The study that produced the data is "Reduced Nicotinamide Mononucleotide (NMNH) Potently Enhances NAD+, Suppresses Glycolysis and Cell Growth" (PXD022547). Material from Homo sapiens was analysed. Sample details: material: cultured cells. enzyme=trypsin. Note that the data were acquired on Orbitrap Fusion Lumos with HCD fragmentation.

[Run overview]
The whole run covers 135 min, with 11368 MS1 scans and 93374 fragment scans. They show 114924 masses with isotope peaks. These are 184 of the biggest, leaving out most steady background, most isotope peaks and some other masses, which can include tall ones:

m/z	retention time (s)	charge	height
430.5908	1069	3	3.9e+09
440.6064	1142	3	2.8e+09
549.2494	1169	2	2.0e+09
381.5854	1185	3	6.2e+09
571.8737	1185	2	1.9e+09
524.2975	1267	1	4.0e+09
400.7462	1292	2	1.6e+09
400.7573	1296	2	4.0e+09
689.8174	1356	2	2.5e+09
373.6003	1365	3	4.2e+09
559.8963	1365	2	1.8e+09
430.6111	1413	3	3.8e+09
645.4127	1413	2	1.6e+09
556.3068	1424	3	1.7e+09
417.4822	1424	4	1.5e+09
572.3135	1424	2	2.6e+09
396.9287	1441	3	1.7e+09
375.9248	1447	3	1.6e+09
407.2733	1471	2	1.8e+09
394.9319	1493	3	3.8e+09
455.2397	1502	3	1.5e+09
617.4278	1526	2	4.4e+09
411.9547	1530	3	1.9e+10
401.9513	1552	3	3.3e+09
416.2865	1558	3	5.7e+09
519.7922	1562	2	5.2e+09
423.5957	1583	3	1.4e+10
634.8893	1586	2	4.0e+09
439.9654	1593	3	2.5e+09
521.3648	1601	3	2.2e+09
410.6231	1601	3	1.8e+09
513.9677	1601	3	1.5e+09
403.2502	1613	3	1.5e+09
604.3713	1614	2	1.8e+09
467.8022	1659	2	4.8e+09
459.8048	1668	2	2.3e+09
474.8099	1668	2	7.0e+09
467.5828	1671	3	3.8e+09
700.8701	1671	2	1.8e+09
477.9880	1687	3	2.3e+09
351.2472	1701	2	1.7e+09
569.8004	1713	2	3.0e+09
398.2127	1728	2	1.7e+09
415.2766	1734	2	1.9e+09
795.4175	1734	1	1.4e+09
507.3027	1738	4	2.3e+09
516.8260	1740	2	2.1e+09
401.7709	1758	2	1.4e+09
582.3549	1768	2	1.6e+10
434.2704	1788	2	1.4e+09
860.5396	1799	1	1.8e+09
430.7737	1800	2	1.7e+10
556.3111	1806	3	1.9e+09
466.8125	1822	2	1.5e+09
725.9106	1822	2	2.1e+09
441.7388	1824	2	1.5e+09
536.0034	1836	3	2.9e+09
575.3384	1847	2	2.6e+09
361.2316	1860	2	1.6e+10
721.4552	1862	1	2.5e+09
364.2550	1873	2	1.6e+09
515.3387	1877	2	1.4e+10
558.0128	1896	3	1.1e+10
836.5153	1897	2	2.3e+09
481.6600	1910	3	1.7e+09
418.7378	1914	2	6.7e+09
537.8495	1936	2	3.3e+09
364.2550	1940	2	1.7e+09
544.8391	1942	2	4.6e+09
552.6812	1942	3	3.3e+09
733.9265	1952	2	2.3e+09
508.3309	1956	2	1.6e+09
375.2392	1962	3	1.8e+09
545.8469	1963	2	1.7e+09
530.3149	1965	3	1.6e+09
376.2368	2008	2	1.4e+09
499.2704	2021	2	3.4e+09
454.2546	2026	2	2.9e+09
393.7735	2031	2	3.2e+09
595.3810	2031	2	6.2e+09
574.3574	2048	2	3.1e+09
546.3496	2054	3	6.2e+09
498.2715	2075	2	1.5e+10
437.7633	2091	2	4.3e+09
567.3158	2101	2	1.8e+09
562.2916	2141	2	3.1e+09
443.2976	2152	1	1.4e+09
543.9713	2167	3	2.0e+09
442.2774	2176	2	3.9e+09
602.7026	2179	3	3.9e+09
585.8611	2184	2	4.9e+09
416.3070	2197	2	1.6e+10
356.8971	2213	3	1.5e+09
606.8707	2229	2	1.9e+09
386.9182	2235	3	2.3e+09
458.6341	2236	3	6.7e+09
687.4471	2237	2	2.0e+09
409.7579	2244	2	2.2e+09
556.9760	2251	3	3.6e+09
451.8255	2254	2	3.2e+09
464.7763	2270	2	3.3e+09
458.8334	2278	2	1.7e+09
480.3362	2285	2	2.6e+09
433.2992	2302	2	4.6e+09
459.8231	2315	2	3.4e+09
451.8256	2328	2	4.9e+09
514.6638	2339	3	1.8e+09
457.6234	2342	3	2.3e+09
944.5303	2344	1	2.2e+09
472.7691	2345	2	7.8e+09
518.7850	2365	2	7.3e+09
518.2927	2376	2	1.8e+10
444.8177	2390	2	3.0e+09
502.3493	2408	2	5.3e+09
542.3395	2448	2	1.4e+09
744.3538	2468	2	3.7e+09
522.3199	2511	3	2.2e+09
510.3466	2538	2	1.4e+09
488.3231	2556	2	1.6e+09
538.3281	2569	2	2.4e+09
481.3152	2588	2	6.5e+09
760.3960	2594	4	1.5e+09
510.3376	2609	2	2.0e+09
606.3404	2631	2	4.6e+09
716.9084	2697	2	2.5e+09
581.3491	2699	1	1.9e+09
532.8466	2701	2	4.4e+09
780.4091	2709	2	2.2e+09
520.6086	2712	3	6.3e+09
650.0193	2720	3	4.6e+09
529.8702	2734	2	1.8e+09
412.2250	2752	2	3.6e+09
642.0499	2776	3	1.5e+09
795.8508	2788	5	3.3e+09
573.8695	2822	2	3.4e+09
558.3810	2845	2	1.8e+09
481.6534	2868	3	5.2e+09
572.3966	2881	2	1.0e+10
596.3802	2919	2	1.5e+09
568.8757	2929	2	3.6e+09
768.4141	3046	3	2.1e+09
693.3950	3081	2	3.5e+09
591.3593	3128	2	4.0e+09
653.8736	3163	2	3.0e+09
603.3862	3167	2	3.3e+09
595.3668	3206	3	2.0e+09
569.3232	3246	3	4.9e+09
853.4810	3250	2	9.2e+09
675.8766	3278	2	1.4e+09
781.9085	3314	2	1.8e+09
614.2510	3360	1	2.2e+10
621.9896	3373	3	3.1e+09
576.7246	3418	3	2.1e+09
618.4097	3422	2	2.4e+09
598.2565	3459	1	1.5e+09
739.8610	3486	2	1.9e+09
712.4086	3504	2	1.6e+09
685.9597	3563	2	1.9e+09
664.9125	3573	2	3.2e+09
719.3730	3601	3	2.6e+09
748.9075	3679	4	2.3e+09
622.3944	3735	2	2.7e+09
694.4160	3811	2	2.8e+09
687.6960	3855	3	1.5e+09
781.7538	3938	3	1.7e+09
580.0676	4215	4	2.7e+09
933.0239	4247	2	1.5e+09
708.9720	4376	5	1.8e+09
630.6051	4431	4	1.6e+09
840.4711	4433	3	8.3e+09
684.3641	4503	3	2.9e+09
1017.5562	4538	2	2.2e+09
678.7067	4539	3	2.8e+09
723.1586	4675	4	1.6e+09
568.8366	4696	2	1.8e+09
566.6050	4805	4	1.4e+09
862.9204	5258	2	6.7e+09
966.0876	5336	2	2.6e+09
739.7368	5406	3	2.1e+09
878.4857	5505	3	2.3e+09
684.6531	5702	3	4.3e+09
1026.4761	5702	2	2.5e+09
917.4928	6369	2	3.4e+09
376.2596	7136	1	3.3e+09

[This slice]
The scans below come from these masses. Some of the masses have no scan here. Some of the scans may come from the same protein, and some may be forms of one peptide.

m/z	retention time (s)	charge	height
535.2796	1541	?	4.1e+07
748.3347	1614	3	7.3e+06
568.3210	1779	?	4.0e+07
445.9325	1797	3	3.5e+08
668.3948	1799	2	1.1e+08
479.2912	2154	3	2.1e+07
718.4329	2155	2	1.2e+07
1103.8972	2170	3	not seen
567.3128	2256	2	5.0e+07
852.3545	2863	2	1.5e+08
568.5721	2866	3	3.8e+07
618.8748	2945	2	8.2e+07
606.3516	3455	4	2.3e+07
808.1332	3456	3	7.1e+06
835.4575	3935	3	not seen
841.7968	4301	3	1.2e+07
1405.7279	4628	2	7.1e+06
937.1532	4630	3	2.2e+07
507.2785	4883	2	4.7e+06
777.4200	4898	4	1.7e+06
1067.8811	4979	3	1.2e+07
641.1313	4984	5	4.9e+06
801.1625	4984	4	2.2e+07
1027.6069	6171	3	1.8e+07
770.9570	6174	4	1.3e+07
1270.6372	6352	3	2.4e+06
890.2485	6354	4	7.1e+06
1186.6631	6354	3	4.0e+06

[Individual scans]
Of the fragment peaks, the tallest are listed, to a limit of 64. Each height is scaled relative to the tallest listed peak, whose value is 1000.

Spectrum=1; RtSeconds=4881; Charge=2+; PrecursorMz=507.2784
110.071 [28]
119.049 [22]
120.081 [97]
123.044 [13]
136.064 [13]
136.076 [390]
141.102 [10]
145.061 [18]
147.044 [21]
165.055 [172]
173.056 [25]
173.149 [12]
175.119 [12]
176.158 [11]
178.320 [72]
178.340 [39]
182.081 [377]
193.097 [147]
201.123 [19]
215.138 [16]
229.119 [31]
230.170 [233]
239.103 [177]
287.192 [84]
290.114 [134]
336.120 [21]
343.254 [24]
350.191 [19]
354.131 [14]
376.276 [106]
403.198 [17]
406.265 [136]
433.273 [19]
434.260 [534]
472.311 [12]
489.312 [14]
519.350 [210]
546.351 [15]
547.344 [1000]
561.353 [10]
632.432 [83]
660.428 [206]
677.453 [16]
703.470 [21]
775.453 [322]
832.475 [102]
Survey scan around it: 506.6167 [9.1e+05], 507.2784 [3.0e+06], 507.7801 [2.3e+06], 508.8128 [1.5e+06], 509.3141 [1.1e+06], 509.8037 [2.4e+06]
Peak assignments: 120.081 F immonium, 136.076 Y immonium, 145.061 int(DG-CO), 173.056 int(DG), 182.081 y1, 201.123 int(ID-CO), 229.119 int(ID), 230.170 whole tag, 239.103 y2, 287.192 b1, 336.120 y3-H2O, 354.131 y3, 406.265 a2, 434.260 b2, 519.350 a3, 547.344 b3, 632.432 a4, 660.428 b4, 775.453 b5, 832.475 b6
First choice: [TMT6plex]-GFLIDGY
Match confidence: 0.99
Source protein: Adenylate kinase isoenzyme 1 (AK1, P00568) (or a close relative)

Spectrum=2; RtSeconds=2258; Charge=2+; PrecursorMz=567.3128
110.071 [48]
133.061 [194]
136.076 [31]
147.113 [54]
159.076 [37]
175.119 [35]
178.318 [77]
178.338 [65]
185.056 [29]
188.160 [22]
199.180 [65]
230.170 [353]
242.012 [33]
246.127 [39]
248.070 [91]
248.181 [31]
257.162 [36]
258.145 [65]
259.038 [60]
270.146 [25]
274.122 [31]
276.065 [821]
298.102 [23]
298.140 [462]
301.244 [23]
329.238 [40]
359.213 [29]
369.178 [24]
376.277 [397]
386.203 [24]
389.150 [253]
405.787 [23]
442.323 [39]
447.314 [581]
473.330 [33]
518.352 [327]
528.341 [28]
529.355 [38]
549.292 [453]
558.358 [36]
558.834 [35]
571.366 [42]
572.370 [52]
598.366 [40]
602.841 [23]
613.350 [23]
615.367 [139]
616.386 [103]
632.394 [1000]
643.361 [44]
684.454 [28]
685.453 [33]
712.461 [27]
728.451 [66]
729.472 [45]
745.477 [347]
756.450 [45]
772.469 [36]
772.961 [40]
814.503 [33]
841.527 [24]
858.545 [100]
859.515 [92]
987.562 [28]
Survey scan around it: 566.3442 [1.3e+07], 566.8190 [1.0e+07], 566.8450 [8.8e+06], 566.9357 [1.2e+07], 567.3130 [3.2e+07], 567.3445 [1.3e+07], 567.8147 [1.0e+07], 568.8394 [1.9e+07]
Peak assignments: 230.170 whole tag, 246.127 int(C[Carbamidomethyl]L-CO), 248.070 a2, 274.122 int(C[Carbamidomethyl]L), 276.065 b2, 376.277 y1, 389.150 b3, 447.314 y2, 518.352 y3, 615.367 y4-NH3, 632.394 y4, 728.451 y5-NH3, 745.477 y5
First choice: DC[Carbamidomethyl]LINAAK[TMT6plex]
Match confidence: 0.99
Source protein: T-complex protein 1 subunit alpha (TCP1, P17987)

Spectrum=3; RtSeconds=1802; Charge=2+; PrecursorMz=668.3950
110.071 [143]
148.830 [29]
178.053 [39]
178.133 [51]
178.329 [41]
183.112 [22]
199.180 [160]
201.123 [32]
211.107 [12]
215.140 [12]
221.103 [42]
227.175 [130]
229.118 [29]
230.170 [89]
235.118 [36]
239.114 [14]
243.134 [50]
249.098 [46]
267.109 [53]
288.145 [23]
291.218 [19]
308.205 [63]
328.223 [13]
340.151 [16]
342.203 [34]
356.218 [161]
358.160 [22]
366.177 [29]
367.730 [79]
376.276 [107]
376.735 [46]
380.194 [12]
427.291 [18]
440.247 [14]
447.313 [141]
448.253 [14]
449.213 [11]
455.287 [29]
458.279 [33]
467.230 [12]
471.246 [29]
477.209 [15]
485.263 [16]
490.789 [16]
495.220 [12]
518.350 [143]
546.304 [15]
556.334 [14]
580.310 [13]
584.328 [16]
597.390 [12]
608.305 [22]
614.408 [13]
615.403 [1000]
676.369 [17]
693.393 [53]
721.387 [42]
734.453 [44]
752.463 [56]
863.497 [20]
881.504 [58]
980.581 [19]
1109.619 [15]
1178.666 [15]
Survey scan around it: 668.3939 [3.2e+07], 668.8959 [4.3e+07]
Peak assignments: 110.071 H immonium, 199.180 a2, 201.123 int(EV-CO), 211.107 int(EV-H2O), 215.140 int(LE-CO), 227.175 b2, 229.118 int(EV), 230.170 whole tag, 235.118 int(HP), 239.114 int(EH-CO), 243.134 int(LE), 249.098 int(EH-H2O), 267.109 int(EH), 328.223 a3, 340.151 int(EVE-H2O), 342.203 int(LEV), 356.218 b3, 358.160 int(EVE), 366.177 int(VEH), 376.276 y1, 376.735 y5++, 427.291 a4, 447.313 y2, 455.287 b4, 471.246 int(LEVE), 490.789 y7++, 495.220 int(EVEH), 518.350 y3, 546.304 y8-H2O++, 556.334 a5, 584.328 b5, 597.390 y4-H2O, 615.403 y4, 693.393 a6, 721.387 b6, 752.463 y5, 863.497 y6-H2O, 881.504 y6, 980.581 y7, 1109.619 y8
First choice: LLEVEHPAAK[TMT6plex]
Match confidence: 0.99
Source protein: T-complex protein 1 subunit alpha (TCP1, P17987)

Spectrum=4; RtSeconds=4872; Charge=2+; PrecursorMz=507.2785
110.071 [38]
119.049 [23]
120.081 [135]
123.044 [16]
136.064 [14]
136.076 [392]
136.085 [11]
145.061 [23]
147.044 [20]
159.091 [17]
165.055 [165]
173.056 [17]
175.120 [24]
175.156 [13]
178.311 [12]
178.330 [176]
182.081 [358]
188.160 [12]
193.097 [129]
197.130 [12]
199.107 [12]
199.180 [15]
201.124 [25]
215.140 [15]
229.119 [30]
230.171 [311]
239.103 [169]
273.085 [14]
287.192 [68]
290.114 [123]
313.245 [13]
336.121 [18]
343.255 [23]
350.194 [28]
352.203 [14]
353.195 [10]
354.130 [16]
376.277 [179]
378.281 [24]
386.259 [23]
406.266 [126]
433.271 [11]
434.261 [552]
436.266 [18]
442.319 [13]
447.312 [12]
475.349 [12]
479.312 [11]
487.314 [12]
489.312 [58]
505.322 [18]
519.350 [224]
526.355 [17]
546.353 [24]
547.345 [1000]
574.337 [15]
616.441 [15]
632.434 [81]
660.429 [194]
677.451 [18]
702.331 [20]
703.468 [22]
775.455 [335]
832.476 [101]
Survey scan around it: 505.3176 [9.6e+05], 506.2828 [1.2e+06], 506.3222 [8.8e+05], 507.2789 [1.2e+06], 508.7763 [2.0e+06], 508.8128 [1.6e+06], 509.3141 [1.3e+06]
Same precursor as scan 1 and at about the same time. The peaks in common include scan 1's b2, b3, b4, b5, b6, y1, y2 and y3.
Peak assignments: 120.081 F immonium, 136.076 Y immonium, 145.061 int(DG-CO), 173.056 int(DG), 182.081 y1, 201.124 int(ID-CO), 229.119 int(ID), 230.171 whole tag, 239.103 y2, 287.192 b1, 336.121 y3-H2O, 354.130 y3, 406.266 a2, 434.261 b2, 519.350 a3, 547.345 b3, 632.434 a4, 660.429 b4, 775.455 b5, 832.476 b6
First choice: [TMT6plex]-GFLIDGY
Match confidence: 0.98
Source protein: Adenylate kinase isoenzyme 1 (AK1, P00568) (or a close relative)

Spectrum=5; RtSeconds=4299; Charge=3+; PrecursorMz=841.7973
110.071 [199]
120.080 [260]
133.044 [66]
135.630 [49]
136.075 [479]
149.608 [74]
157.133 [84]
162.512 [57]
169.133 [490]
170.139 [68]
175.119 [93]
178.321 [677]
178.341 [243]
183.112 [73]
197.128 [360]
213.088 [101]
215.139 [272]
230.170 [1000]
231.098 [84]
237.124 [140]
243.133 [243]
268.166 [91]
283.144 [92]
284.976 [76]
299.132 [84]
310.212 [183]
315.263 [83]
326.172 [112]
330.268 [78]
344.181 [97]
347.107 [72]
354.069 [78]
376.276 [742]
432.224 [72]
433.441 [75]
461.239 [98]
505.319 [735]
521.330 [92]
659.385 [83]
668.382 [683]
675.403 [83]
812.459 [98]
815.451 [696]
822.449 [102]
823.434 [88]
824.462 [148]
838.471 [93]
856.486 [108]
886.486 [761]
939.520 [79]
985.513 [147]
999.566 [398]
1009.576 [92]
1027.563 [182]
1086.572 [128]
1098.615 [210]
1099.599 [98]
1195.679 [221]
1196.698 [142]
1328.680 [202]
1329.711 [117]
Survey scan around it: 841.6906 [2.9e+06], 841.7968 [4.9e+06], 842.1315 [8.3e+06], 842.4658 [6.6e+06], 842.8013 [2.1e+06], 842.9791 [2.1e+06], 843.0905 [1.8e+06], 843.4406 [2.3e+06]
Peak assignments: 120.080 F immonium, 136.075 Y immonium, 169.133 int(PV-CO), 197.128 int(PV), 213.088 int(ET-H2O), 215.139 a2, 230.170 whole tag, 231.098 int(ET), 243.133 b2, 310.212 int(PVI), 326.172 b3-H2O, 344.181 b3, 376.276 y1, 505.319 y2, 521.330 int(YK[TMT6plex]), 668.382 y3, 815.451 y4, 886.486 y5, 999.566 y6, 1027.563 b6, 1098.615 b7, 1195.679 y8, 1328.680 b9
First choice: LETYYK[TMT6plex]ATEPVIAFYEK[TMT6plex]
Match confidence: 0.99
Source protein: Adenylate kinase isoenzyme 1 (AK1, P00568)

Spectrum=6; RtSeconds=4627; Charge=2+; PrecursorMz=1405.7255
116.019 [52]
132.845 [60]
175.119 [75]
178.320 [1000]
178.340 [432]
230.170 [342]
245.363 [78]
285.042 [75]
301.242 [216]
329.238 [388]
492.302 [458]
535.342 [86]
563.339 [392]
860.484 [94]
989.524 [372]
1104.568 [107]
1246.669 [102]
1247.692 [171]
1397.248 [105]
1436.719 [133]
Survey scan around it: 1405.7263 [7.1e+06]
Peak assignments: 175.119 y1, 230.170 whole tag, 301.242 a1, 329.238 b1, 492.302 b2, 535.342 a3, 563.339 b3, 860.484 y8, 989.524 y9
First choice: [TMT6plex]-VYAPASTLVDQPYAN[Deamidated]EGTVVVTER at M+1
Match confidence: 0.90
Source protein: Desmoglein-2 (DSG2, Q14126)

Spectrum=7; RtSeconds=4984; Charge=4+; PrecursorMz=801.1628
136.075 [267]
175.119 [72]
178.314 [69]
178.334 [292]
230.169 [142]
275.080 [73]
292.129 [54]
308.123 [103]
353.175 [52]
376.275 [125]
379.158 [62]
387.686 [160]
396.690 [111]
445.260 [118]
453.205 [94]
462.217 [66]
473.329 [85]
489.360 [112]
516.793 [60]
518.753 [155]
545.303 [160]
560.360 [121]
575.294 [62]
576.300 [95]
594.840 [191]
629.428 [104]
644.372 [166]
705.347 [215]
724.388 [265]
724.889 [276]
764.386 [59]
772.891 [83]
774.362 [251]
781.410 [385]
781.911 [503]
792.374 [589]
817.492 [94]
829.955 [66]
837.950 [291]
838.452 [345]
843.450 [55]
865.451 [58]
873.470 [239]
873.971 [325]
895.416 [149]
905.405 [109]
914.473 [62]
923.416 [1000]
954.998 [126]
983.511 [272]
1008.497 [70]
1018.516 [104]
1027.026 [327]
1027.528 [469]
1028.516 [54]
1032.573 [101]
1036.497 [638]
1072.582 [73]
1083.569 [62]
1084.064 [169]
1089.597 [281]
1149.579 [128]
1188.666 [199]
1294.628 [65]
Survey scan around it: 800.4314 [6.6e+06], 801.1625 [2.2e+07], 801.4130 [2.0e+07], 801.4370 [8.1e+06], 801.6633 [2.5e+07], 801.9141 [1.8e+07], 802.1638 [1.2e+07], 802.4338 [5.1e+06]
Peak assignments: 136.075 Y immonium, 175.119 y1, 230.169 whole tag, 275.080 int(NC[Carbamidomethyl]), 292.129 int(GYA), 308.123 int(SGY), 379.158 int(SGYA), 445.260 b2, 516.793 y7++, 545.303 y8++, 576.300 b3, 594.840 y9++, 629.428 y3, 644.372 y10++, 705.347 b4, 724.388 y11++, 724.889 y11++ M+1, 772.891 y12-NH3++, 774.362 b5-H2O, 781.410 y12++, 781.911 y12++ M+1, 792.374 b5, 817.492 y5, 837.950 y13++, 838.452 y13++ M+1, 873.470 y14++, 873.971 y14++ M+1, 895.416 a6, 905.405 b6-H2O, 923.416 b6, 954.998 y15++, 983.511 y16++, 1008.497 a7, 1018.516 y17-NH3++, 1027.026 y17++, 1027.528 y17++ M+1, 1032.573 y7, 1036.497 b7, 1072.582 y8-NH3, 1083.569 y18++, 1089.597 y8, 1149.579 b8, 1188.666 y9
First choice: [TMT6plex]-SQMESMLISGYALNC[Carbamidomethyl]VVGSQGMPK[TMT6plex]R
Match confidence: 0.99
Source protein: T-complex protein 1 subunit alpha (TCP1, P17987)

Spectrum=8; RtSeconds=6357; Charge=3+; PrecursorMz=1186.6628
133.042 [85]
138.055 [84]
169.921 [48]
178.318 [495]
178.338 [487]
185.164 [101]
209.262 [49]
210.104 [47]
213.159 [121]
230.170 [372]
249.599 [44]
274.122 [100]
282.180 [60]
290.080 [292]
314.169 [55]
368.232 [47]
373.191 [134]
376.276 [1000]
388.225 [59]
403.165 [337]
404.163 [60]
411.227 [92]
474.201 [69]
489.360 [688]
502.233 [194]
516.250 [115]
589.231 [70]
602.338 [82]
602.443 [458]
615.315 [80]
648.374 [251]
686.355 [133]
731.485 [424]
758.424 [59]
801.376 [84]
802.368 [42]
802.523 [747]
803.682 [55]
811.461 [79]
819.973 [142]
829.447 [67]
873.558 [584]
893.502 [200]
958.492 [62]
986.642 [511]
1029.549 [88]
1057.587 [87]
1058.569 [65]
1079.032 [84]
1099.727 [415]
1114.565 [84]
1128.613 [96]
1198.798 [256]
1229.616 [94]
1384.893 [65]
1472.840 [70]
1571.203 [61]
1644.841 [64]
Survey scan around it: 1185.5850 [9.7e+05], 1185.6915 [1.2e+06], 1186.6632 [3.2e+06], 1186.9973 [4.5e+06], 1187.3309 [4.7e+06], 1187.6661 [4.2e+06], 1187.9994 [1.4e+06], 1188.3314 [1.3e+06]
Peak assignments: 133.042 C(cam) immonium, 185.164 a2, 213.159 b2, 230.170 whole tag, 274.122 int(LC[Carbamidomethyl]), 290.080 int(C[Carbamidomethyl]E), 314.169 int(ELA), 373.191 b3, 376.276 y1, 403.165 int(LC[Carbamidomethyl]E), 474.201 int(C[Carbamidomethyl]ELA), 489.360 y2, 502.233 b4, 516.250 int(LC[Carbamidomethyl]EL), 602.338 int(DK[TMT6plex]E), 602.443 y3, 615.315 b5, 686.355 b6, 731.485 y4, 801.376 b7, 802.523 y5, 873.558 y6, 986.642 y7, 1079.032 b18-NH3++, 1099.727 y8, 1198.798 y9, 1384.893 y11
First choice: VLC[Carbamidomethyl]ELADLQDK[TMT6plex]EVGDGTTSVVIIAAELLK[TMT6plex]
Match confidence: 0.99
Source protein: T-complex protein 1 subunit alpha (TCP1, P17987)

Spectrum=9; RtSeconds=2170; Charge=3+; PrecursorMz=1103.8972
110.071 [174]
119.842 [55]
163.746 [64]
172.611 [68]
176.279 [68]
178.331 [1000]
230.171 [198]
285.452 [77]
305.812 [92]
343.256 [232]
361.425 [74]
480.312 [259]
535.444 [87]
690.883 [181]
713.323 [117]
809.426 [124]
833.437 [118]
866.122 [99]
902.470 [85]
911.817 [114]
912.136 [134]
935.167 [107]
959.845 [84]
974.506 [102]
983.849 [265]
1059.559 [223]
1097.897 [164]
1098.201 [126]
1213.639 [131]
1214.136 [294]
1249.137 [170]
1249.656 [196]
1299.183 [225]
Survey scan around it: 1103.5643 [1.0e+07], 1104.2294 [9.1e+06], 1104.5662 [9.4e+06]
Peak assignments: 110.071 H immonium, 230.171 whole tag, 343.256 b1, 480.312 b2, 690.883 b8++, 713.323 y7, 1097.897 precursor-NH3+++, 1213.639 b15++, 1214.136 b15++ M+1, 1249.137 b16++
First choice: [TMT6plex]-LHPESK[TMT6plex]DDK[TMT6plex]HGSYEDAVHSGALND at M+1
Match confidence: 0.90
Source protein: T-complex protein 1 subunit alpha (TCP1, P17987)

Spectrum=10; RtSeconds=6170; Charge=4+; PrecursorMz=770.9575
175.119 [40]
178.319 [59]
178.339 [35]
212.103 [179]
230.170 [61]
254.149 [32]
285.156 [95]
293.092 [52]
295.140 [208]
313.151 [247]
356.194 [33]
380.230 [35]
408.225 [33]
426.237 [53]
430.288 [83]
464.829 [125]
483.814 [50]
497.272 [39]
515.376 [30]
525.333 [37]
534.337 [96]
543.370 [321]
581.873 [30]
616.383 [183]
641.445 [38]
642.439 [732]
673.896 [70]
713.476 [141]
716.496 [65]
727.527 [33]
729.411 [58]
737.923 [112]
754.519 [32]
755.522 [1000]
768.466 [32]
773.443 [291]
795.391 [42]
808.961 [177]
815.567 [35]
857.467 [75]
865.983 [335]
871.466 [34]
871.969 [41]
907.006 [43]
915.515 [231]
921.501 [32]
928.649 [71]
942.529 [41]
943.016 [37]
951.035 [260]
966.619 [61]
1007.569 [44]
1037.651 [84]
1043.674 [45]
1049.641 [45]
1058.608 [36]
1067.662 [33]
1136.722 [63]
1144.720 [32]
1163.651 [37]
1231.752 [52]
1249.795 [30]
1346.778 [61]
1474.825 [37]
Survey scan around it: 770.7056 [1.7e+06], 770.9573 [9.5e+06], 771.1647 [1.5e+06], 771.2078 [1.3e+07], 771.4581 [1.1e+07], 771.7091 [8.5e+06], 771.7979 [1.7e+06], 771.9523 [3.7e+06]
Peak assignments: 175.119 y1, 212.103 int(PN), 230.170 whole tag, 285.156 int(AVN), 295.140 int(PNT-H2O), 313.151 int(PNT), 356.194 int(AVNA), 426.237 int(IPNT), 430.288 b2, 464.829 y6++, 497.272 int(PNTLA), 515.376 a3, 543.370 b3, 616.383 y9++, 642.439 b4, 673.896 y10++, 716.496 y4, 727.527 a5, 729.411 y11-NH3++, 737.923 y11++, 755.522 b5, 773.443 y12++, 808.961 y13++, 815.567 y5, 857.467 y14-NH3++, 865.983 y14++, 907.006 y15-NH3++, 915.515 y15++, 928.649 y6, 942.529 y16-NH3++, 951.035 y16++, 966.619 b7, 1007.569 y17++, 1043.674 y7, 1067.662 b8, 1144.720 y8, 1163.651 y20++, 1231.752 y9, 1346.778 y10, 1474.825 y11
First choice: [TMT6plex]-SLLVIPNTLAVNAAQDSTDLVAK[TMT6plex]LR
Match confidence: 0.99
Source protein: T-complex protein 1 subunit alpha (TCP1, P17987)

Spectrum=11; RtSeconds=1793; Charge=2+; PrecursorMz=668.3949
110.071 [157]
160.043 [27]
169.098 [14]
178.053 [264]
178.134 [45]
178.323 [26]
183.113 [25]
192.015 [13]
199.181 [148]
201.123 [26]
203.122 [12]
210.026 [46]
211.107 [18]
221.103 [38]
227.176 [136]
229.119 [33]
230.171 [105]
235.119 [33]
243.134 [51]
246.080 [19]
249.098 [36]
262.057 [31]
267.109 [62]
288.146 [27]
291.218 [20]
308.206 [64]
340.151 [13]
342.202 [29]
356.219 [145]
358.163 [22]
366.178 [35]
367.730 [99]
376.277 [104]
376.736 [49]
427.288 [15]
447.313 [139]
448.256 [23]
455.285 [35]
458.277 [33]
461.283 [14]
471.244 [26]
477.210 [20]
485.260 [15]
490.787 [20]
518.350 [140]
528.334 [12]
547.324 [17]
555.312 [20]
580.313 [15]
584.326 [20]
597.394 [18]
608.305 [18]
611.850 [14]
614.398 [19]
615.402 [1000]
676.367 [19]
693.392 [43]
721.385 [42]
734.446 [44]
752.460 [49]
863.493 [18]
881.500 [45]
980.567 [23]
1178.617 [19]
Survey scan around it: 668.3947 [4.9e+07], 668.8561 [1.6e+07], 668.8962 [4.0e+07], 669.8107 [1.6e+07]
The same precursor as scan 3 and at about the same time. Recurring here: scan 3's y2, y3, y4, y5, y5++, y6, y7 and y7++.
Peak assignments: 110.071 H immonium, 169.098 int(PA), 199.181 a2, 201.123 int(EV-CO), 211.107 int(EV-H2O), 227.176 b2, 229.119 int(EV), 230.171 whole tag, 235.119 int(HP), 243.134 int(LE), 249.098 int(EH-H2O), 267.109 int(EH), 340.151 int(EVE-H2O), 342.202 int(LEV), 356.219 b3, 358.163 int(EVE), 366.178 int(VEH), 376.277 y1, 376.736 y5++, 427.288 a4, 447.313 y2, 455.285 b4, 471.244 int(LEVE), 490.787 y7++, 518.350 y3, 555.312 y8++, 584.326 b5, 597.394 y4-H2O, 611.850 y9++, 615.402 y4, 693.392 a6, 721.385 b6, 752.460 y5, 863.493 y6-H2O, 881.500 y6, 980.567 y7
First choice: LLEVEHPAAK[TMT6plex]
Match confidence: 0.99
Source protein: T-complex protein 1 subunit alpha (TCP1, P17987)

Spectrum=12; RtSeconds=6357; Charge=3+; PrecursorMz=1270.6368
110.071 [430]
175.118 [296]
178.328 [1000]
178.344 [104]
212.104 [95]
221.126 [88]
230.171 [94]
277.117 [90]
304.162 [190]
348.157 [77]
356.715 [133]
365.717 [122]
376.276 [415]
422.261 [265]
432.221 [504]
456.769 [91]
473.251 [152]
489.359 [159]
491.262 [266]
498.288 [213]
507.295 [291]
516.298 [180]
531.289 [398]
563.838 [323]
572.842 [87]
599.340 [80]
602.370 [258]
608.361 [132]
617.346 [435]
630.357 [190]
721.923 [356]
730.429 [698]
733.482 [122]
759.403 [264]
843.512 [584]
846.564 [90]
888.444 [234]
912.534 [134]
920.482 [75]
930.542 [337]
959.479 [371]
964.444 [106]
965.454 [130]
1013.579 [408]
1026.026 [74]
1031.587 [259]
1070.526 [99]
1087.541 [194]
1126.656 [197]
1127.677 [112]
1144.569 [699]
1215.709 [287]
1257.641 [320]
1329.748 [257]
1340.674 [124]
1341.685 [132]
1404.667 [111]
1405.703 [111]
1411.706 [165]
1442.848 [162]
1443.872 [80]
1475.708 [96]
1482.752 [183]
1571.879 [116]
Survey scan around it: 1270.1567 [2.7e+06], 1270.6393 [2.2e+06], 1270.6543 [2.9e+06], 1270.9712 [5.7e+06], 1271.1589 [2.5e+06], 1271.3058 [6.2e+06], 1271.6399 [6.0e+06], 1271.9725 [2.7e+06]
Peak assignments: 175.118 y1, 230.171 whole tag, 277.117 int(FE), 304.162 y2, 348.157 int(FEA), 432.221 y3, 498.288 b4-H2O, 516.298 b4, 531.289 y4, 599.340 b5-H2O, 617.346 b5, 630.357 y5, 730.429 b6, 759.403 y6, 843.512 b7, 888.444 y7, 912.534 b8-H2O, 930.542 b8, 959.479 y8, 1013.579 b9-H2O, 1031.587 b9, 1070.526 y9-NH3, 1087.541 y9, 1126.656 b10-H2O, 1144.569 y10, 1215.709 b11, 1257.641 y11, 1329.748 b12, 1340.674 y12-CH4SO, 1341.685 y12-CH4SO M+1, 1404.667 y12, 1442.848 b13, 1475.708 y13, 1482.752 y14-CH4SO, 1571.879 b14
First choice: [TMT6plex]-ASGATILSTLANLEGEETFEAAM[Oxidation]LGQAEEVVQER
Match confidence: 0.99
Source protein: T-complex protein 1 subunit alpha (TCP1, P17987)

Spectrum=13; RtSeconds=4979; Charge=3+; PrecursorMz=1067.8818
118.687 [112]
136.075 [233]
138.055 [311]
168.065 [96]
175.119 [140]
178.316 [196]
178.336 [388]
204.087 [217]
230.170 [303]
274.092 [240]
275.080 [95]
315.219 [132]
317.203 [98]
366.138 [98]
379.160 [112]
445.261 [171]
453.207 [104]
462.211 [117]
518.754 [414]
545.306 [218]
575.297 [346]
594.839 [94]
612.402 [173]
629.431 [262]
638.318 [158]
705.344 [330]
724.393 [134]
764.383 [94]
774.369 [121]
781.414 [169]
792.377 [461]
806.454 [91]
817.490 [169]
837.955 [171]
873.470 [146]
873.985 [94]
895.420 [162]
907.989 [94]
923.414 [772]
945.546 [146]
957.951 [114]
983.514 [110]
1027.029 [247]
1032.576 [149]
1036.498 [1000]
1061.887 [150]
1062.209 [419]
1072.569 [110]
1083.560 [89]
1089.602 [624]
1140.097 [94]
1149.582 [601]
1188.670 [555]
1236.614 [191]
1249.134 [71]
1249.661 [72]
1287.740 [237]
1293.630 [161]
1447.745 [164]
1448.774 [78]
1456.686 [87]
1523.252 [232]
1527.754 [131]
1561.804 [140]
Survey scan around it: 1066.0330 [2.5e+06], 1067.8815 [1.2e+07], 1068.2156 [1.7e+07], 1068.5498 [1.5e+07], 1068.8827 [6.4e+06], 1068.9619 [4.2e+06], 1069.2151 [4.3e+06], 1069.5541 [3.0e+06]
Same neutral mass as scan 7, at another charge and at about the same time. The peaks in common include scan 7's y9++, y11++, y12++, y13++, y14++, y16++, y17++ and y18++.
Peak assignments: 136.075 Y immonium, 175.119 y1, 230.170 whole tag, 275.080 int(NC[Carbamidomethyl]), 315.219 y3++, 317.203 b1, 379.160 int(SGYA), 445.261 b2, 545.306 y8++, 594.839 y9++, 612.402 y3-NH3, 629.431 y3, 705.344 b4, 724.393 y11++, 764.383 a5, 774.369 b5-H2O, 781.414 y12++, 792.377 b5, 817.490 y5, 837.955 y13++, 873.470 y14++, 895.420 a6, 923.414 b6, 945.546 y6, 983.514 y16++, 1027.029 y17++, 1032.576 y7, 1036.498 b7, 1061.887 precursor-H2O+++, 1062.209 precursor-NH3+++, 1072.569 y8-NH3, 1083.560 y18++, 1089.602 y8, 1140.097 y19++, 1149.582 b8, 1188.670 y9, 1236.614 b9, 1249.134 y21++, 1287.740 y10, 1293.630 b10, 1456.686 b11, 1527.754 b12, 1561.804 y12
First choice: [TMT6plex]-SQMESMLISGYALNC[Carbamidomethyl]VVGSQGMPK[TMT6plex]R
Match confidence: 0.99
Source protein: T-complex protein 1 subunit alpha (TCP1, P17987)

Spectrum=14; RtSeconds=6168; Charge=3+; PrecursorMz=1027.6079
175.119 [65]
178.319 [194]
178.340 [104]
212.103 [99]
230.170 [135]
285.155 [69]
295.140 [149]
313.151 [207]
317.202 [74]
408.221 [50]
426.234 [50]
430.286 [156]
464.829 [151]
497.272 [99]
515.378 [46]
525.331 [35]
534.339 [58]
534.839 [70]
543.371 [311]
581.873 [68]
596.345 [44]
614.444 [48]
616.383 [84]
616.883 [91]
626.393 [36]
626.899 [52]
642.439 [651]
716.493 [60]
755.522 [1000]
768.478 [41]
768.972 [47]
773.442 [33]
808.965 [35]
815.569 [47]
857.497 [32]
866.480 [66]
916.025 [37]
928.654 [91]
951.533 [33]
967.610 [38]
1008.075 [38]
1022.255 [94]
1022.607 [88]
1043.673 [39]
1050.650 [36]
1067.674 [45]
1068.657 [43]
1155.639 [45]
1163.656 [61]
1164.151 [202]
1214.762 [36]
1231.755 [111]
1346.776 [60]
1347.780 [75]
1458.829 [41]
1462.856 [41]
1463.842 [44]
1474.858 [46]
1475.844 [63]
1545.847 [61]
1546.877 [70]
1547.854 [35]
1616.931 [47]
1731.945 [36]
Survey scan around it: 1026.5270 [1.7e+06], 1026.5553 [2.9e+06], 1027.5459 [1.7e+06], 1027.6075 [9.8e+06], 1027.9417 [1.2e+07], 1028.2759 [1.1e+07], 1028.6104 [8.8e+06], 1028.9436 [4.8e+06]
Same neutral mass as scan 10, in a different charge state and at about the same time. Recurring here: that scan's y7, y9, y9++, y10, y11, y12++, y13++ and y20++.
Peak assignments: 175.119 y1, 212.103 int(PN), 230.170 whole tag, 285.155 int(AVN), 295.140 int(PNT-H2O), 313.151 int(PNT), 317.202 b1, 426.234 int(IPNT), 430.286 b2, 464.829 y6++, 497.272 int(PNTLA), 515.378 a3, 543.371 b3, 614.444 a4, 616.383 y9++, 616.883 y9++ M+1, 642.439 b4, 716.493 y4, 755.522 b5, 773.442 y12++, 808.965 y13++, 815.569 y5, 928.654 y6, 1043.673 y7, 1050.650 b8-NH3, 1067.674 b8, 1163.656 y20++, 1231.755 y9, 1346.776 y10, 1347.780 y10 M+1, 1474.858 y11, 1616.931 y13
First choice: [TMT6plex]-SLLVIPNTLAVNAAQDSTDLVAK[TMT6plex]LR
Match confidence: 0.99
Source protein: T-complex protein 1 subunit alpha (TCP1, P17987)

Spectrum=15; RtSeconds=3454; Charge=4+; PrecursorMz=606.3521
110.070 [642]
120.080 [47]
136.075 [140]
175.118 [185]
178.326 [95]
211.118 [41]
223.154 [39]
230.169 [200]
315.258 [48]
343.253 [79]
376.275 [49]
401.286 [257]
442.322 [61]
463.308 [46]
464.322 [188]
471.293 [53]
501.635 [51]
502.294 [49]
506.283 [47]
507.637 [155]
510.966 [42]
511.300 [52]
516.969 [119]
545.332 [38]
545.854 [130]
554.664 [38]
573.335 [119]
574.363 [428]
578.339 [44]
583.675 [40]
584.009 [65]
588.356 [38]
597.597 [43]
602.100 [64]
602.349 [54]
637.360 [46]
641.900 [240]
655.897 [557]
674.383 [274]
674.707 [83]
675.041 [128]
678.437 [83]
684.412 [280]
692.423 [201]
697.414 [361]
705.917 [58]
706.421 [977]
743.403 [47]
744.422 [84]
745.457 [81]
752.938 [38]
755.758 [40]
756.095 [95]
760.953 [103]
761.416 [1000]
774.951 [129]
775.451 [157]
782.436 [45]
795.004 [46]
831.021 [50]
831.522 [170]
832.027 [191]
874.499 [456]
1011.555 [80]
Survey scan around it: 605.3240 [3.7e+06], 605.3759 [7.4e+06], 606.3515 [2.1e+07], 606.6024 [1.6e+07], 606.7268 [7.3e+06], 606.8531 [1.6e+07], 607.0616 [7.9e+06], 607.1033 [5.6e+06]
Peak assignments: 110.070 H immonium, 136.075 Y immonium, 175.118 y1, 230.169 whole tag, 315.258 a1, 343.253 b1, 401.286 y3, 442.322 b2, 464.322 b4++, 506.283 y9++, 516.969 b9+++, 545.854 b5++, 554.664 b10+++, 573.335 y5, 574.363 b6++, 583.675 b11+++, 584.009 b11+++ M+1, 602.100 precursor-NH3++++, 602.349 precursor-NH3++++ M+1, 655.897 b7++, 674.383 y6, 674.707 b14+++, 675.041 b14+++ M+1, 697.414 b8-H2O++, 706.421 b8++, 743.403 y7-H2O, 761.416 y7, 774.951 b9++, 775.451 b9++ M+1, 874.499 y8, 1011.555 y9
First choice: [TMT6plex]-IVQK[TMT6plex]YGYTHLSTGDLLR
Match confidence: 0.99
Source protein: Adenylate kinase isoenzyme 1 (AK1, P00568)

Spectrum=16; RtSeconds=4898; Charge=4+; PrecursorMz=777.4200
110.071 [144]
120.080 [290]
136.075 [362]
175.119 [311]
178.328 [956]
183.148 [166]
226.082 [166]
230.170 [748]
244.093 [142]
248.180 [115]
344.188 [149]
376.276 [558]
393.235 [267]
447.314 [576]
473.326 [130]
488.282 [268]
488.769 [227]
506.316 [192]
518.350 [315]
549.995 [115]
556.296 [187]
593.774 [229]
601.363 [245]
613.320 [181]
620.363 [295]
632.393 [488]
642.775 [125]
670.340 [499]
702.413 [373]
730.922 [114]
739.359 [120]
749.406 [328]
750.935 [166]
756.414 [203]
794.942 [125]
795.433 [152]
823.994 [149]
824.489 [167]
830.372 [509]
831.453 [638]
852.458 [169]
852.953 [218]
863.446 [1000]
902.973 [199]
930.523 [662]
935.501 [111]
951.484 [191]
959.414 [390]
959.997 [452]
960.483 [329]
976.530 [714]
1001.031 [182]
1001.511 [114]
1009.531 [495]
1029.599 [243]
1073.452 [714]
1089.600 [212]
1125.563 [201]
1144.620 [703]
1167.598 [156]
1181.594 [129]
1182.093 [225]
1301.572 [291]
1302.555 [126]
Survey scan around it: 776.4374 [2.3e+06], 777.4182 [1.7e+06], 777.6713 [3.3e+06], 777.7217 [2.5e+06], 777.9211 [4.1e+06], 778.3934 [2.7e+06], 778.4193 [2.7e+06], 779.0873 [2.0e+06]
Relative to scan 2, this peptide measures about 1973.04 Da heavier. Recurring here: that scan's y1, y2, y3 and y4.
Peak assignments: 136.075 Y immonium, 230.170 whole tag, 376.276 y1, 393.235 b1, 447.314 y2, 506.316 b2, 518.350 y3, 620.363 b3, 632.393 y4, 749.406 b4, 794.942 y12++, 852.458 y13++, 852.953 y13++ M+1, 863.446 b5, 902.973 y14++, 951.484 y15-NH3++, 959.997 y15++, 976.530 b6, 1001.031 y16-NH3++, 1009.531 y16++, 1089.600 b7, 1181.594 b18++, 1182.093 b18++ M+1
First choice: [TMT6plex]-YINENLIVNTDELGRDC[Carbamidomethyl]LINAAK[TMT6plex]
Match confidence: 0.99
Source protein: T-complex protein 1 subunit alpha (TCP1, P17987)

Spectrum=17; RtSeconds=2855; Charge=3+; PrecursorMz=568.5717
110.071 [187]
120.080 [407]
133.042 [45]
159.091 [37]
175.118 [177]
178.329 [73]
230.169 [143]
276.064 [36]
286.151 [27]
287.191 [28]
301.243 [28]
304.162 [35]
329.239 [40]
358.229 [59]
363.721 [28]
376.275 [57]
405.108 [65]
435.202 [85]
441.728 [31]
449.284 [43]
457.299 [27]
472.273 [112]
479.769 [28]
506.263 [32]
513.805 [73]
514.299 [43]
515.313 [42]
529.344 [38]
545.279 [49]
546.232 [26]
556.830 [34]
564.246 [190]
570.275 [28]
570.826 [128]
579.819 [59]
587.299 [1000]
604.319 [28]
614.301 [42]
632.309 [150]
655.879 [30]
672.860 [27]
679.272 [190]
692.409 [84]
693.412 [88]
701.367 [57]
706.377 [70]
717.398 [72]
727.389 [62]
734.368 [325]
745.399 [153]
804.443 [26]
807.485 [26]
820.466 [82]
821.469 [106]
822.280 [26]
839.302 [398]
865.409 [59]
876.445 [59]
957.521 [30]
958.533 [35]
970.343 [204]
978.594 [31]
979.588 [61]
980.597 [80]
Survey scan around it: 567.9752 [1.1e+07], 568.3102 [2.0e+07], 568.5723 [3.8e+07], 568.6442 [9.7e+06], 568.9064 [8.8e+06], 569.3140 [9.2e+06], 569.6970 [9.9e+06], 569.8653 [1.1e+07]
Peak assignments: 120.080 F immonium, 133.042 C(cam) immonium, 175.118 y1, 230.169 whole tag, 276.064 int(C[Carbamidomethyl]D), 286.151 y2-H2O, 287.191 b1, 304.162 y2, 358.229 b2, 405.108 int(C[Carbamidomethyl]DE), 435.202 y3, 472.273 b3, 546.232 y4-H2O, 564.246 y4, 570.275 b4-NH3, 587.299 b4, 679.272 y5, 706.377 a5, 734.368 b5, 822.280 y6-NH3, 839.302 y6, 865.409 b6, 970.343 y7
First choice: [TMT6plex]-GANDFMC[Carbamidomethyl]DEMER
Match confidence: 0.99
Source protein: T-complex protein 1 subunit alpha (TCP1, P17987)
Probably mixed in: [TMT6plex]-DAESIHQYLLQR (3+), giving 529.344 y4, 545.279 b3, 632.309 b4, 692.409 y5, 820.466 y6, 957.521 y7

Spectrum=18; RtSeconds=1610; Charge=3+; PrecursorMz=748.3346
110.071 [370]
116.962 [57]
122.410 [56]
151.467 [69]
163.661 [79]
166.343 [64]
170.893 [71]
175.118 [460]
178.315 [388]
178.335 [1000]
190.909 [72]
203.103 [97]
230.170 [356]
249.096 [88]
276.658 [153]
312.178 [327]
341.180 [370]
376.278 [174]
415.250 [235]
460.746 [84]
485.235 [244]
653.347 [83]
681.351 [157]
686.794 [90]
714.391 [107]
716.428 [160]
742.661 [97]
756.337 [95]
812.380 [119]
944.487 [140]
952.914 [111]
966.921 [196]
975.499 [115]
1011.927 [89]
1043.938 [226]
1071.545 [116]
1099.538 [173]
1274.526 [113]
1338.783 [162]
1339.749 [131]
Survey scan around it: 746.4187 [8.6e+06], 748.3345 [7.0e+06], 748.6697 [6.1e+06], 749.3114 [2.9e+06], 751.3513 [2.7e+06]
Peak assignments: 110.071 H immonium, 175.118 y1, 230.170 whole tag, 276.658 b3++, 312.178 y2, 341.180 b4++, 415.250 b2, 485.235 y7++, 681.351 b4, 742.661 precursor-NH3+++, 756.337 y5, 1274.526 b9
First choice: [TMT6plex]-GQHEMSEMDGRWEEHR
Match confidence: 0.99
Source protein: Desmoglein-2 (DSG2, Q14126)

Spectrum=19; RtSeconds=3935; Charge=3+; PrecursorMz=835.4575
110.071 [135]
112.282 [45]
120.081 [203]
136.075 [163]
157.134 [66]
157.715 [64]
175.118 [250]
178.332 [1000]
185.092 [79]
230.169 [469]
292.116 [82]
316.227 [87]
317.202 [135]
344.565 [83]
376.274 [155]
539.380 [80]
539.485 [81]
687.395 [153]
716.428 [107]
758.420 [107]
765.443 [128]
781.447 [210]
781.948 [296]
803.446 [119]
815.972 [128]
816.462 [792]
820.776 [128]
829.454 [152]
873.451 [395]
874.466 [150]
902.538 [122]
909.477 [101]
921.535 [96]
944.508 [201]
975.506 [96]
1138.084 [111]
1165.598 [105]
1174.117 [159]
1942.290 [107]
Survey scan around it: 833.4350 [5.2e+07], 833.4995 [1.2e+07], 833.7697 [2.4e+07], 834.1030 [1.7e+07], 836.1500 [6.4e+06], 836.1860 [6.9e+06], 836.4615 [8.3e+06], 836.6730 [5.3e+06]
Peak assignments: 175.118 y1, 230.169 whole tag, 317.202 b1, 687.395 b4, 716.428 y10++, 758.420 b5, 765.443 b10++, 815.972 b11++, 816.462 y12++, 829.454 precursor-H2O+++, 873.451 b6, 874.466 y7, 909.477 y14++, 944.508 b13++, 975.506 y8
First choice: [TMT6plex]-SLQEAN[Deamidated]AEK[TMT6plex]VTQEIVTER
Match confidence: 0.99
Source protein: Desmoglein-2 (DSG2, Q14126)

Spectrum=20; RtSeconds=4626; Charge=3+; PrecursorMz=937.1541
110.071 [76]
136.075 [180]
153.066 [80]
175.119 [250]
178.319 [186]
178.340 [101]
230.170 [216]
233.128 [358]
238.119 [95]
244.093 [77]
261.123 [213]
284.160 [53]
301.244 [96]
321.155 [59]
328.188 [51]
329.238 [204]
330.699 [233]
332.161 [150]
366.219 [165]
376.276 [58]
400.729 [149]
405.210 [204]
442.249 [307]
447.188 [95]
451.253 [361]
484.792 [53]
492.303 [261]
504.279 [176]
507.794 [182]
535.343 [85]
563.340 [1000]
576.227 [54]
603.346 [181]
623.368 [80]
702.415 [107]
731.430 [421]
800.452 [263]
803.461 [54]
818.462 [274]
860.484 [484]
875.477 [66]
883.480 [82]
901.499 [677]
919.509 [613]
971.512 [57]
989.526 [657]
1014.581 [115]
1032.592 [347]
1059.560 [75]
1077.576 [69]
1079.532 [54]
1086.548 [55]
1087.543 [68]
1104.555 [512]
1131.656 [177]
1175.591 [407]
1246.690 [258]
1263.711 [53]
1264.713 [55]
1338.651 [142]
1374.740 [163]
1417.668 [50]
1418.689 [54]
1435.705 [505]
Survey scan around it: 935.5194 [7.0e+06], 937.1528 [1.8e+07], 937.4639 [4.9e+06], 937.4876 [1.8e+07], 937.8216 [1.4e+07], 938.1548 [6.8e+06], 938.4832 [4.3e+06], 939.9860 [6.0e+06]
Peak assignments: 136.075 Y immonium, 175.119 y1, 230.170 whole tag, 233.128 int(PY-CO), 244.093 int(DQ), 261.123 int(PY), 301.244 a1, 328.188 int(LVD), 329.238 b1, 332.161 int(YAP), 405.210 y3, 447.188 int(PYAN[Deamidated]), 492.303 b2, 504.279 y4, 535.343 a3, 563.340 b3, 576.227 int(PYAN[Deamidated]E), 603.346 y5, 702.415 y6, 731.430 b5, 800.452 b6-H2O, 803.461 y7, 818.462 b6, 860.484 y8, 901.499 b7-H2O, 919.509 b7, 971.512 y9-H2O, 989.526 y9, 1014.581 b8-H2O, 1032.592 b8, 1086.548 y10-H2O, 1087.543 y10-H2O M+1, 1104.555 y10, 1131.656 b9, 1175.591 y11, 1246.690 b10, 1338.651 y12, 1374.740 b11, 1418.689 y13-NH3, 1435.705 y13
First choice: [TMT6plex]-VYAPASTLVDQPYAN[Deamidated]EGTVVVTER
Match confidence: 0.99
Source protein: Desmoglein-2 (DSG2, Q14126)

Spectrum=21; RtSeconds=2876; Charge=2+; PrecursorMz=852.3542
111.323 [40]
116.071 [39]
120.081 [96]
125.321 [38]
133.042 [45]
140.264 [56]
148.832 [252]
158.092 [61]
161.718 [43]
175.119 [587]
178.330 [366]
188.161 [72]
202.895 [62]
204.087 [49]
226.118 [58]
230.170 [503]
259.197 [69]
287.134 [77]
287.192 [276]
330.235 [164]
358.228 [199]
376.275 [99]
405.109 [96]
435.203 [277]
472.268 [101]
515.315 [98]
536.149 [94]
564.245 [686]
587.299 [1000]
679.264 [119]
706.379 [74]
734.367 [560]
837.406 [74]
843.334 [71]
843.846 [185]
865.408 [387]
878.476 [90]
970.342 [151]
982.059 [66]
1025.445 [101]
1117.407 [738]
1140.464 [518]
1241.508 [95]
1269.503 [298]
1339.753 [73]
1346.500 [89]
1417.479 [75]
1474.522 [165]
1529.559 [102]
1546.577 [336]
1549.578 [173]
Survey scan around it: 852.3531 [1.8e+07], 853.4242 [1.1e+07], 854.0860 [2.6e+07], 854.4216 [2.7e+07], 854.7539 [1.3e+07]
Same neutral mass as scan 17, at another charge and at about the same time. Recurring here: scan 17's b4, b5, b6, y1, y3, y4, y5 and y7.
Peak assignments: 120.081 F immonium, 133.042 C(cam) immonium, 158.092 y1-NH3, 175.119 y1, 230.170 whole tag, 259.197 a1, 287.134 y2-NH3, 287.192 b1, 330.235 a2, 358.228 b2, 405.109 int(C[Carbamidomethyl]DE), 435.203 y3, 472.268 b3, 536.149 int(MC[Carbamidomethyl]DE), 564.245 y4, 587.299 b4, 679.264 y5, 734.367 b5, 837.406 a6, 843.846 precursor-NH3++, 865.408 b6, 970.342 y7, 1025.445 b7, 1117.407 y8, 1140.464 b8, 1241.508 a9, 1269.503 b9, 1346.500 y10
First choice: [TMT6plex]-GANDFMC[Carbamidomethyl]DEMER
Match confidence: 0.99
Source protein: T-complex protein 1 subunit alpha (TCP1, P17987)

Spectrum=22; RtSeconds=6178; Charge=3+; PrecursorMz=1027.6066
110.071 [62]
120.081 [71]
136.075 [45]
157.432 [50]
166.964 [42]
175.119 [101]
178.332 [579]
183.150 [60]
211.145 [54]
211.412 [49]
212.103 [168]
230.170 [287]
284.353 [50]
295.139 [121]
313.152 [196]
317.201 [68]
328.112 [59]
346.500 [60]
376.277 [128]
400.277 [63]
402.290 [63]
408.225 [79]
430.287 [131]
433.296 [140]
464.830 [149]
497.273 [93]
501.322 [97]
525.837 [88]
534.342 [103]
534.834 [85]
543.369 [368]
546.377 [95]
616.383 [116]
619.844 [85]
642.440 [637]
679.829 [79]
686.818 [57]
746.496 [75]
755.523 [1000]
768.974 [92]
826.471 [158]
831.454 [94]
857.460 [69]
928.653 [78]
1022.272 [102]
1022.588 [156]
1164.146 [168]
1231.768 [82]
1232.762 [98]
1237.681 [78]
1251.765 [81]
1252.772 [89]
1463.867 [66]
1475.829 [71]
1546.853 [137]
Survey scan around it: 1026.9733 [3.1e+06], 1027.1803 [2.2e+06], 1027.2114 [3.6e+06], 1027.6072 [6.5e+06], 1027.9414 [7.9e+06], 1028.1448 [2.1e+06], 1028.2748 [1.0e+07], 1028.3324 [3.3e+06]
Same neutral mass as scan 10, at another charge and at about the same time. Shared peaks include scan 10's b3, b4, b5, y1, y6, y6++, y9 and y9++.
Peak assignments: 175.119 y1, 230.170 whole tag, 295.139 int(PNT-H2O), 313.152 int(PNT), 317.201 b1, 402.290 a2, 430.287 b2, 464.830 y6++, 497.273 int(PNTLA), 543.369 b3, 616.383 y9++, 642.440 b4, 755.523 b5, 928.653 y6, 1231.768 y9, 1232.762 y9 M+1
First choice: [TMT6plex]-SLLVIPNTLAVNAAQDSTDLVAK[TMT6plex]LR
Match confidence: 0.90
Source protein: T-complex protein 1 subunit alpha (TCP1, P17987)

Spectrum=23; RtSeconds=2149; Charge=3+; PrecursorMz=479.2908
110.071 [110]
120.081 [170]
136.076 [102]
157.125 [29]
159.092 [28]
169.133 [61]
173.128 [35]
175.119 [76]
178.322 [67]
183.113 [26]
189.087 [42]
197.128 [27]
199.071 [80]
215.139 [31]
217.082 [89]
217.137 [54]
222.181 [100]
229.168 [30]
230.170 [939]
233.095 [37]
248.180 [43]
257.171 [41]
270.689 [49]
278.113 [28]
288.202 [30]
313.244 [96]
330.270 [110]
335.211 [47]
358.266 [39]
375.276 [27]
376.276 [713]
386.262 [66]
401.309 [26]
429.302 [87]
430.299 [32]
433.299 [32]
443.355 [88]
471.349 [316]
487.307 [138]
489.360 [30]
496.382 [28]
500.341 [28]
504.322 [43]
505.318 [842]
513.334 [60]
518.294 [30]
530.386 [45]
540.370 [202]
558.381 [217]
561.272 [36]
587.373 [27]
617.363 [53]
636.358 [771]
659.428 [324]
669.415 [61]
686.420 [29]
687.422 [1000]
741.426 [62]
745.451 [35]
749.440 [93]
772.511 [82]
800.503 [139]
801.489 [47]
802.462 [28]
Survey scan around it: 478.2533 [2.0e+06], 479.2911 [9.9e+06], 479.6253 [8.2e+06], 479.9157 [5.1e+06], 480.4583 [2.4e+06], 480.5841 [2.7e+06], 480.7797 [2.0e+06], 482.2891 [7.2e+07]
Peak assignments: 189.087 int(SE-CO), 199.071 int(SE-H2O), 217.082 int(SE), 230.170 whole tag, 270.689 b3-H2O++, 330.270 a1, 335.211 b4-H2O++, 358.266 y1-H2O, 376.276 y1, 443.355 a2, 471.349 b2, 487.307 y2-H2O, 505.318 y2, 530.386 a3, 540.370 b3-H2O, 558.381 b3, 636.358 y3, 659.428 a4, 669.415 b4-H2O, 687.422 b4, 749.440 y4, 772.511 a5, 800.503 b5
First choice: K[TMT6plex]LSEIMEK[TMT6plex]
Match confidence: 0.90
Source protein: Adenylate kinase isoenzyme 1 (AK1, P00568)

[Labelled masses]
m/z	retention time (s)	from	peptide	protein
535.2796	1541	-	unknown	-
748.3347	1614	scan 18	[TMT6plex]-GQHEMSEMDGRWEEHR	DSG2
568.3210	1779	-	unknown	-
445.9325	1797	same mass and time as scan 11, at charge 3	LLEVEHPAAK[TMT6plex]	TCP1
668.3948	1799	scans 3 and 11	LLEVEHPAAK[TMT6plex]	TCP1
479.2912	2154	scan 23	K[TMT6plex]LSEIMEK[TMT6plex]	AK1
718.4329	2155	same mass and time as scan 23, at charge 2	K[TMT6plex]LSEIMEK[TMT6plex]	AK1
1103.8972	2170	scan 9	[TMT6plex]-LHPESK[TMT6plex]DDK[TMT6plex]HGSYEDAVHSGALND at M+1	TCP1
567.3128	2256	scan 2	DC[Carbamidomethyl]LINAAK[TMT6plex]	TCP1
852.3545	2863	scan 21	[TMT6plex]-GANDFMC[Carbamidomethyl]DEMER	TCP1
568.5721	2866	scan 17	[TMT6plex]-GANDFMC[Carbamidomethyl]DEMER	TCP1
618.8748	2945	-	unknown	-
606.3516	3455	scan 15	[TMT6plex]-IVQK[TMT6plex]YGYTHLSTGDLLR	AK1
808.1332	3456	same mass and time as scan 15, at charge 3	[TMT6plex]-IVQK[TMT6plex]YGYTHLSTGDLLR	AK1
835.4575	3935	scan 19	[TMT6plex]-SLQEAN[Deamidated]AEK[TMT6plex]VTQEIVTER	DSG2
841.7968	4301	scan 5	LETYYK[TMT6plex]ATEPVIAFYEK[TMT6plex]	AK1
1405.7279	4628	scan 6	[TMT6plex]-VYAPASTLVDQPYAN[Deamidated]EGTVVVTER at M+1	DSG2
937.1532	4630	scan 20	[TMT6plex]-VYAPASTLVDQPYAN[Deamidated]EGTVVVTER	DSG2
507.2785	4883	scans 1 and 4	[TMT6plex]-GFLIDGY	AK1 (or a close relative)
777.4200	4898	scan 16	[TMT6plex]-YINENLIVNTDELGRDC[Carbamidomethyl]LINAAK[TMT6plex]	TCP1
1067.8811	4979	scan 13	[TMT6plex]-SQMESMLISGYALNC[Carbamidomethyl]VVGSQGMPK[TMT6plex]R	TCP1
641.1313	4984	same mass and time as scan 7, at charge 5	[TMT6plex]-SQMESMLISGYALNC[Carbamidomethyl]VVGSQGMPK[TMT6plex]R	TCP1
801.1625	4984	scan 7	[TMT6plex]-SQMESMLISGYALNC[Carbamidomethyl]VVGSQGMPK[TMT6plex]R	TCP1
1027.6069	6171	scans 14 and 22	[TMT6plex]-SLLVIPNTLAVNAAQDSTDLVAK[TMT6plex]LR	TCP1
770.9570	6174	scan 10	[TMT6plex]-SLLVIPNTLAVNAAQDSTDLVAK[TMT6plex]LR	TCP1
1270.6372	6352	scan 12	[TMT6plex]-ASGATILSTLANLEGEETFEAAM[Oxidation]LGQAEEVVQER	TCP1
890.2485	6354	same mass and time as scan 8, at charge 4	VLC[Carbamidomethyl]ELADLQDK[TMT6plex]EVGDGTTSVVIIAAELLK[TMT6plex]	TCP1
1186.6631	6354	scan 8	VLC[Carbamidomethyl]ELADLQDK[TMT6plex]EVGDGTTSVVIIAAELLK[TMT6plex]	TCP1

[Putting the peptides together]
- Scans 1, 4, 5, 15 and 23: 4 peptides of Adenylate kinase isoenzyme 1 (AK1, P00568). These scans cover residues 28-44, 56-63, 89-95 and 150-166 of its 194 residues. 1 of the peptides could also come from a close relative.
- Scans 2, 3, 7, 8, 9, 10, 11, 12, 13, 14, 16, 17, 21 and 22: 9 peptides of T-complex protein 1 subunit alpha (TCP1, P17987). These scans cover residues 64-102, 131-153, 204-228, 322-355, 379-390, 444-468 and 533-556 of its 556 residues.
- Scans 6, 18, 19 and 20: 3 peptides of Desmoglein-2 (DSG2, Q14126). These scans cover residues 707-722, 893-910 and 967-990 of its 1118 residues.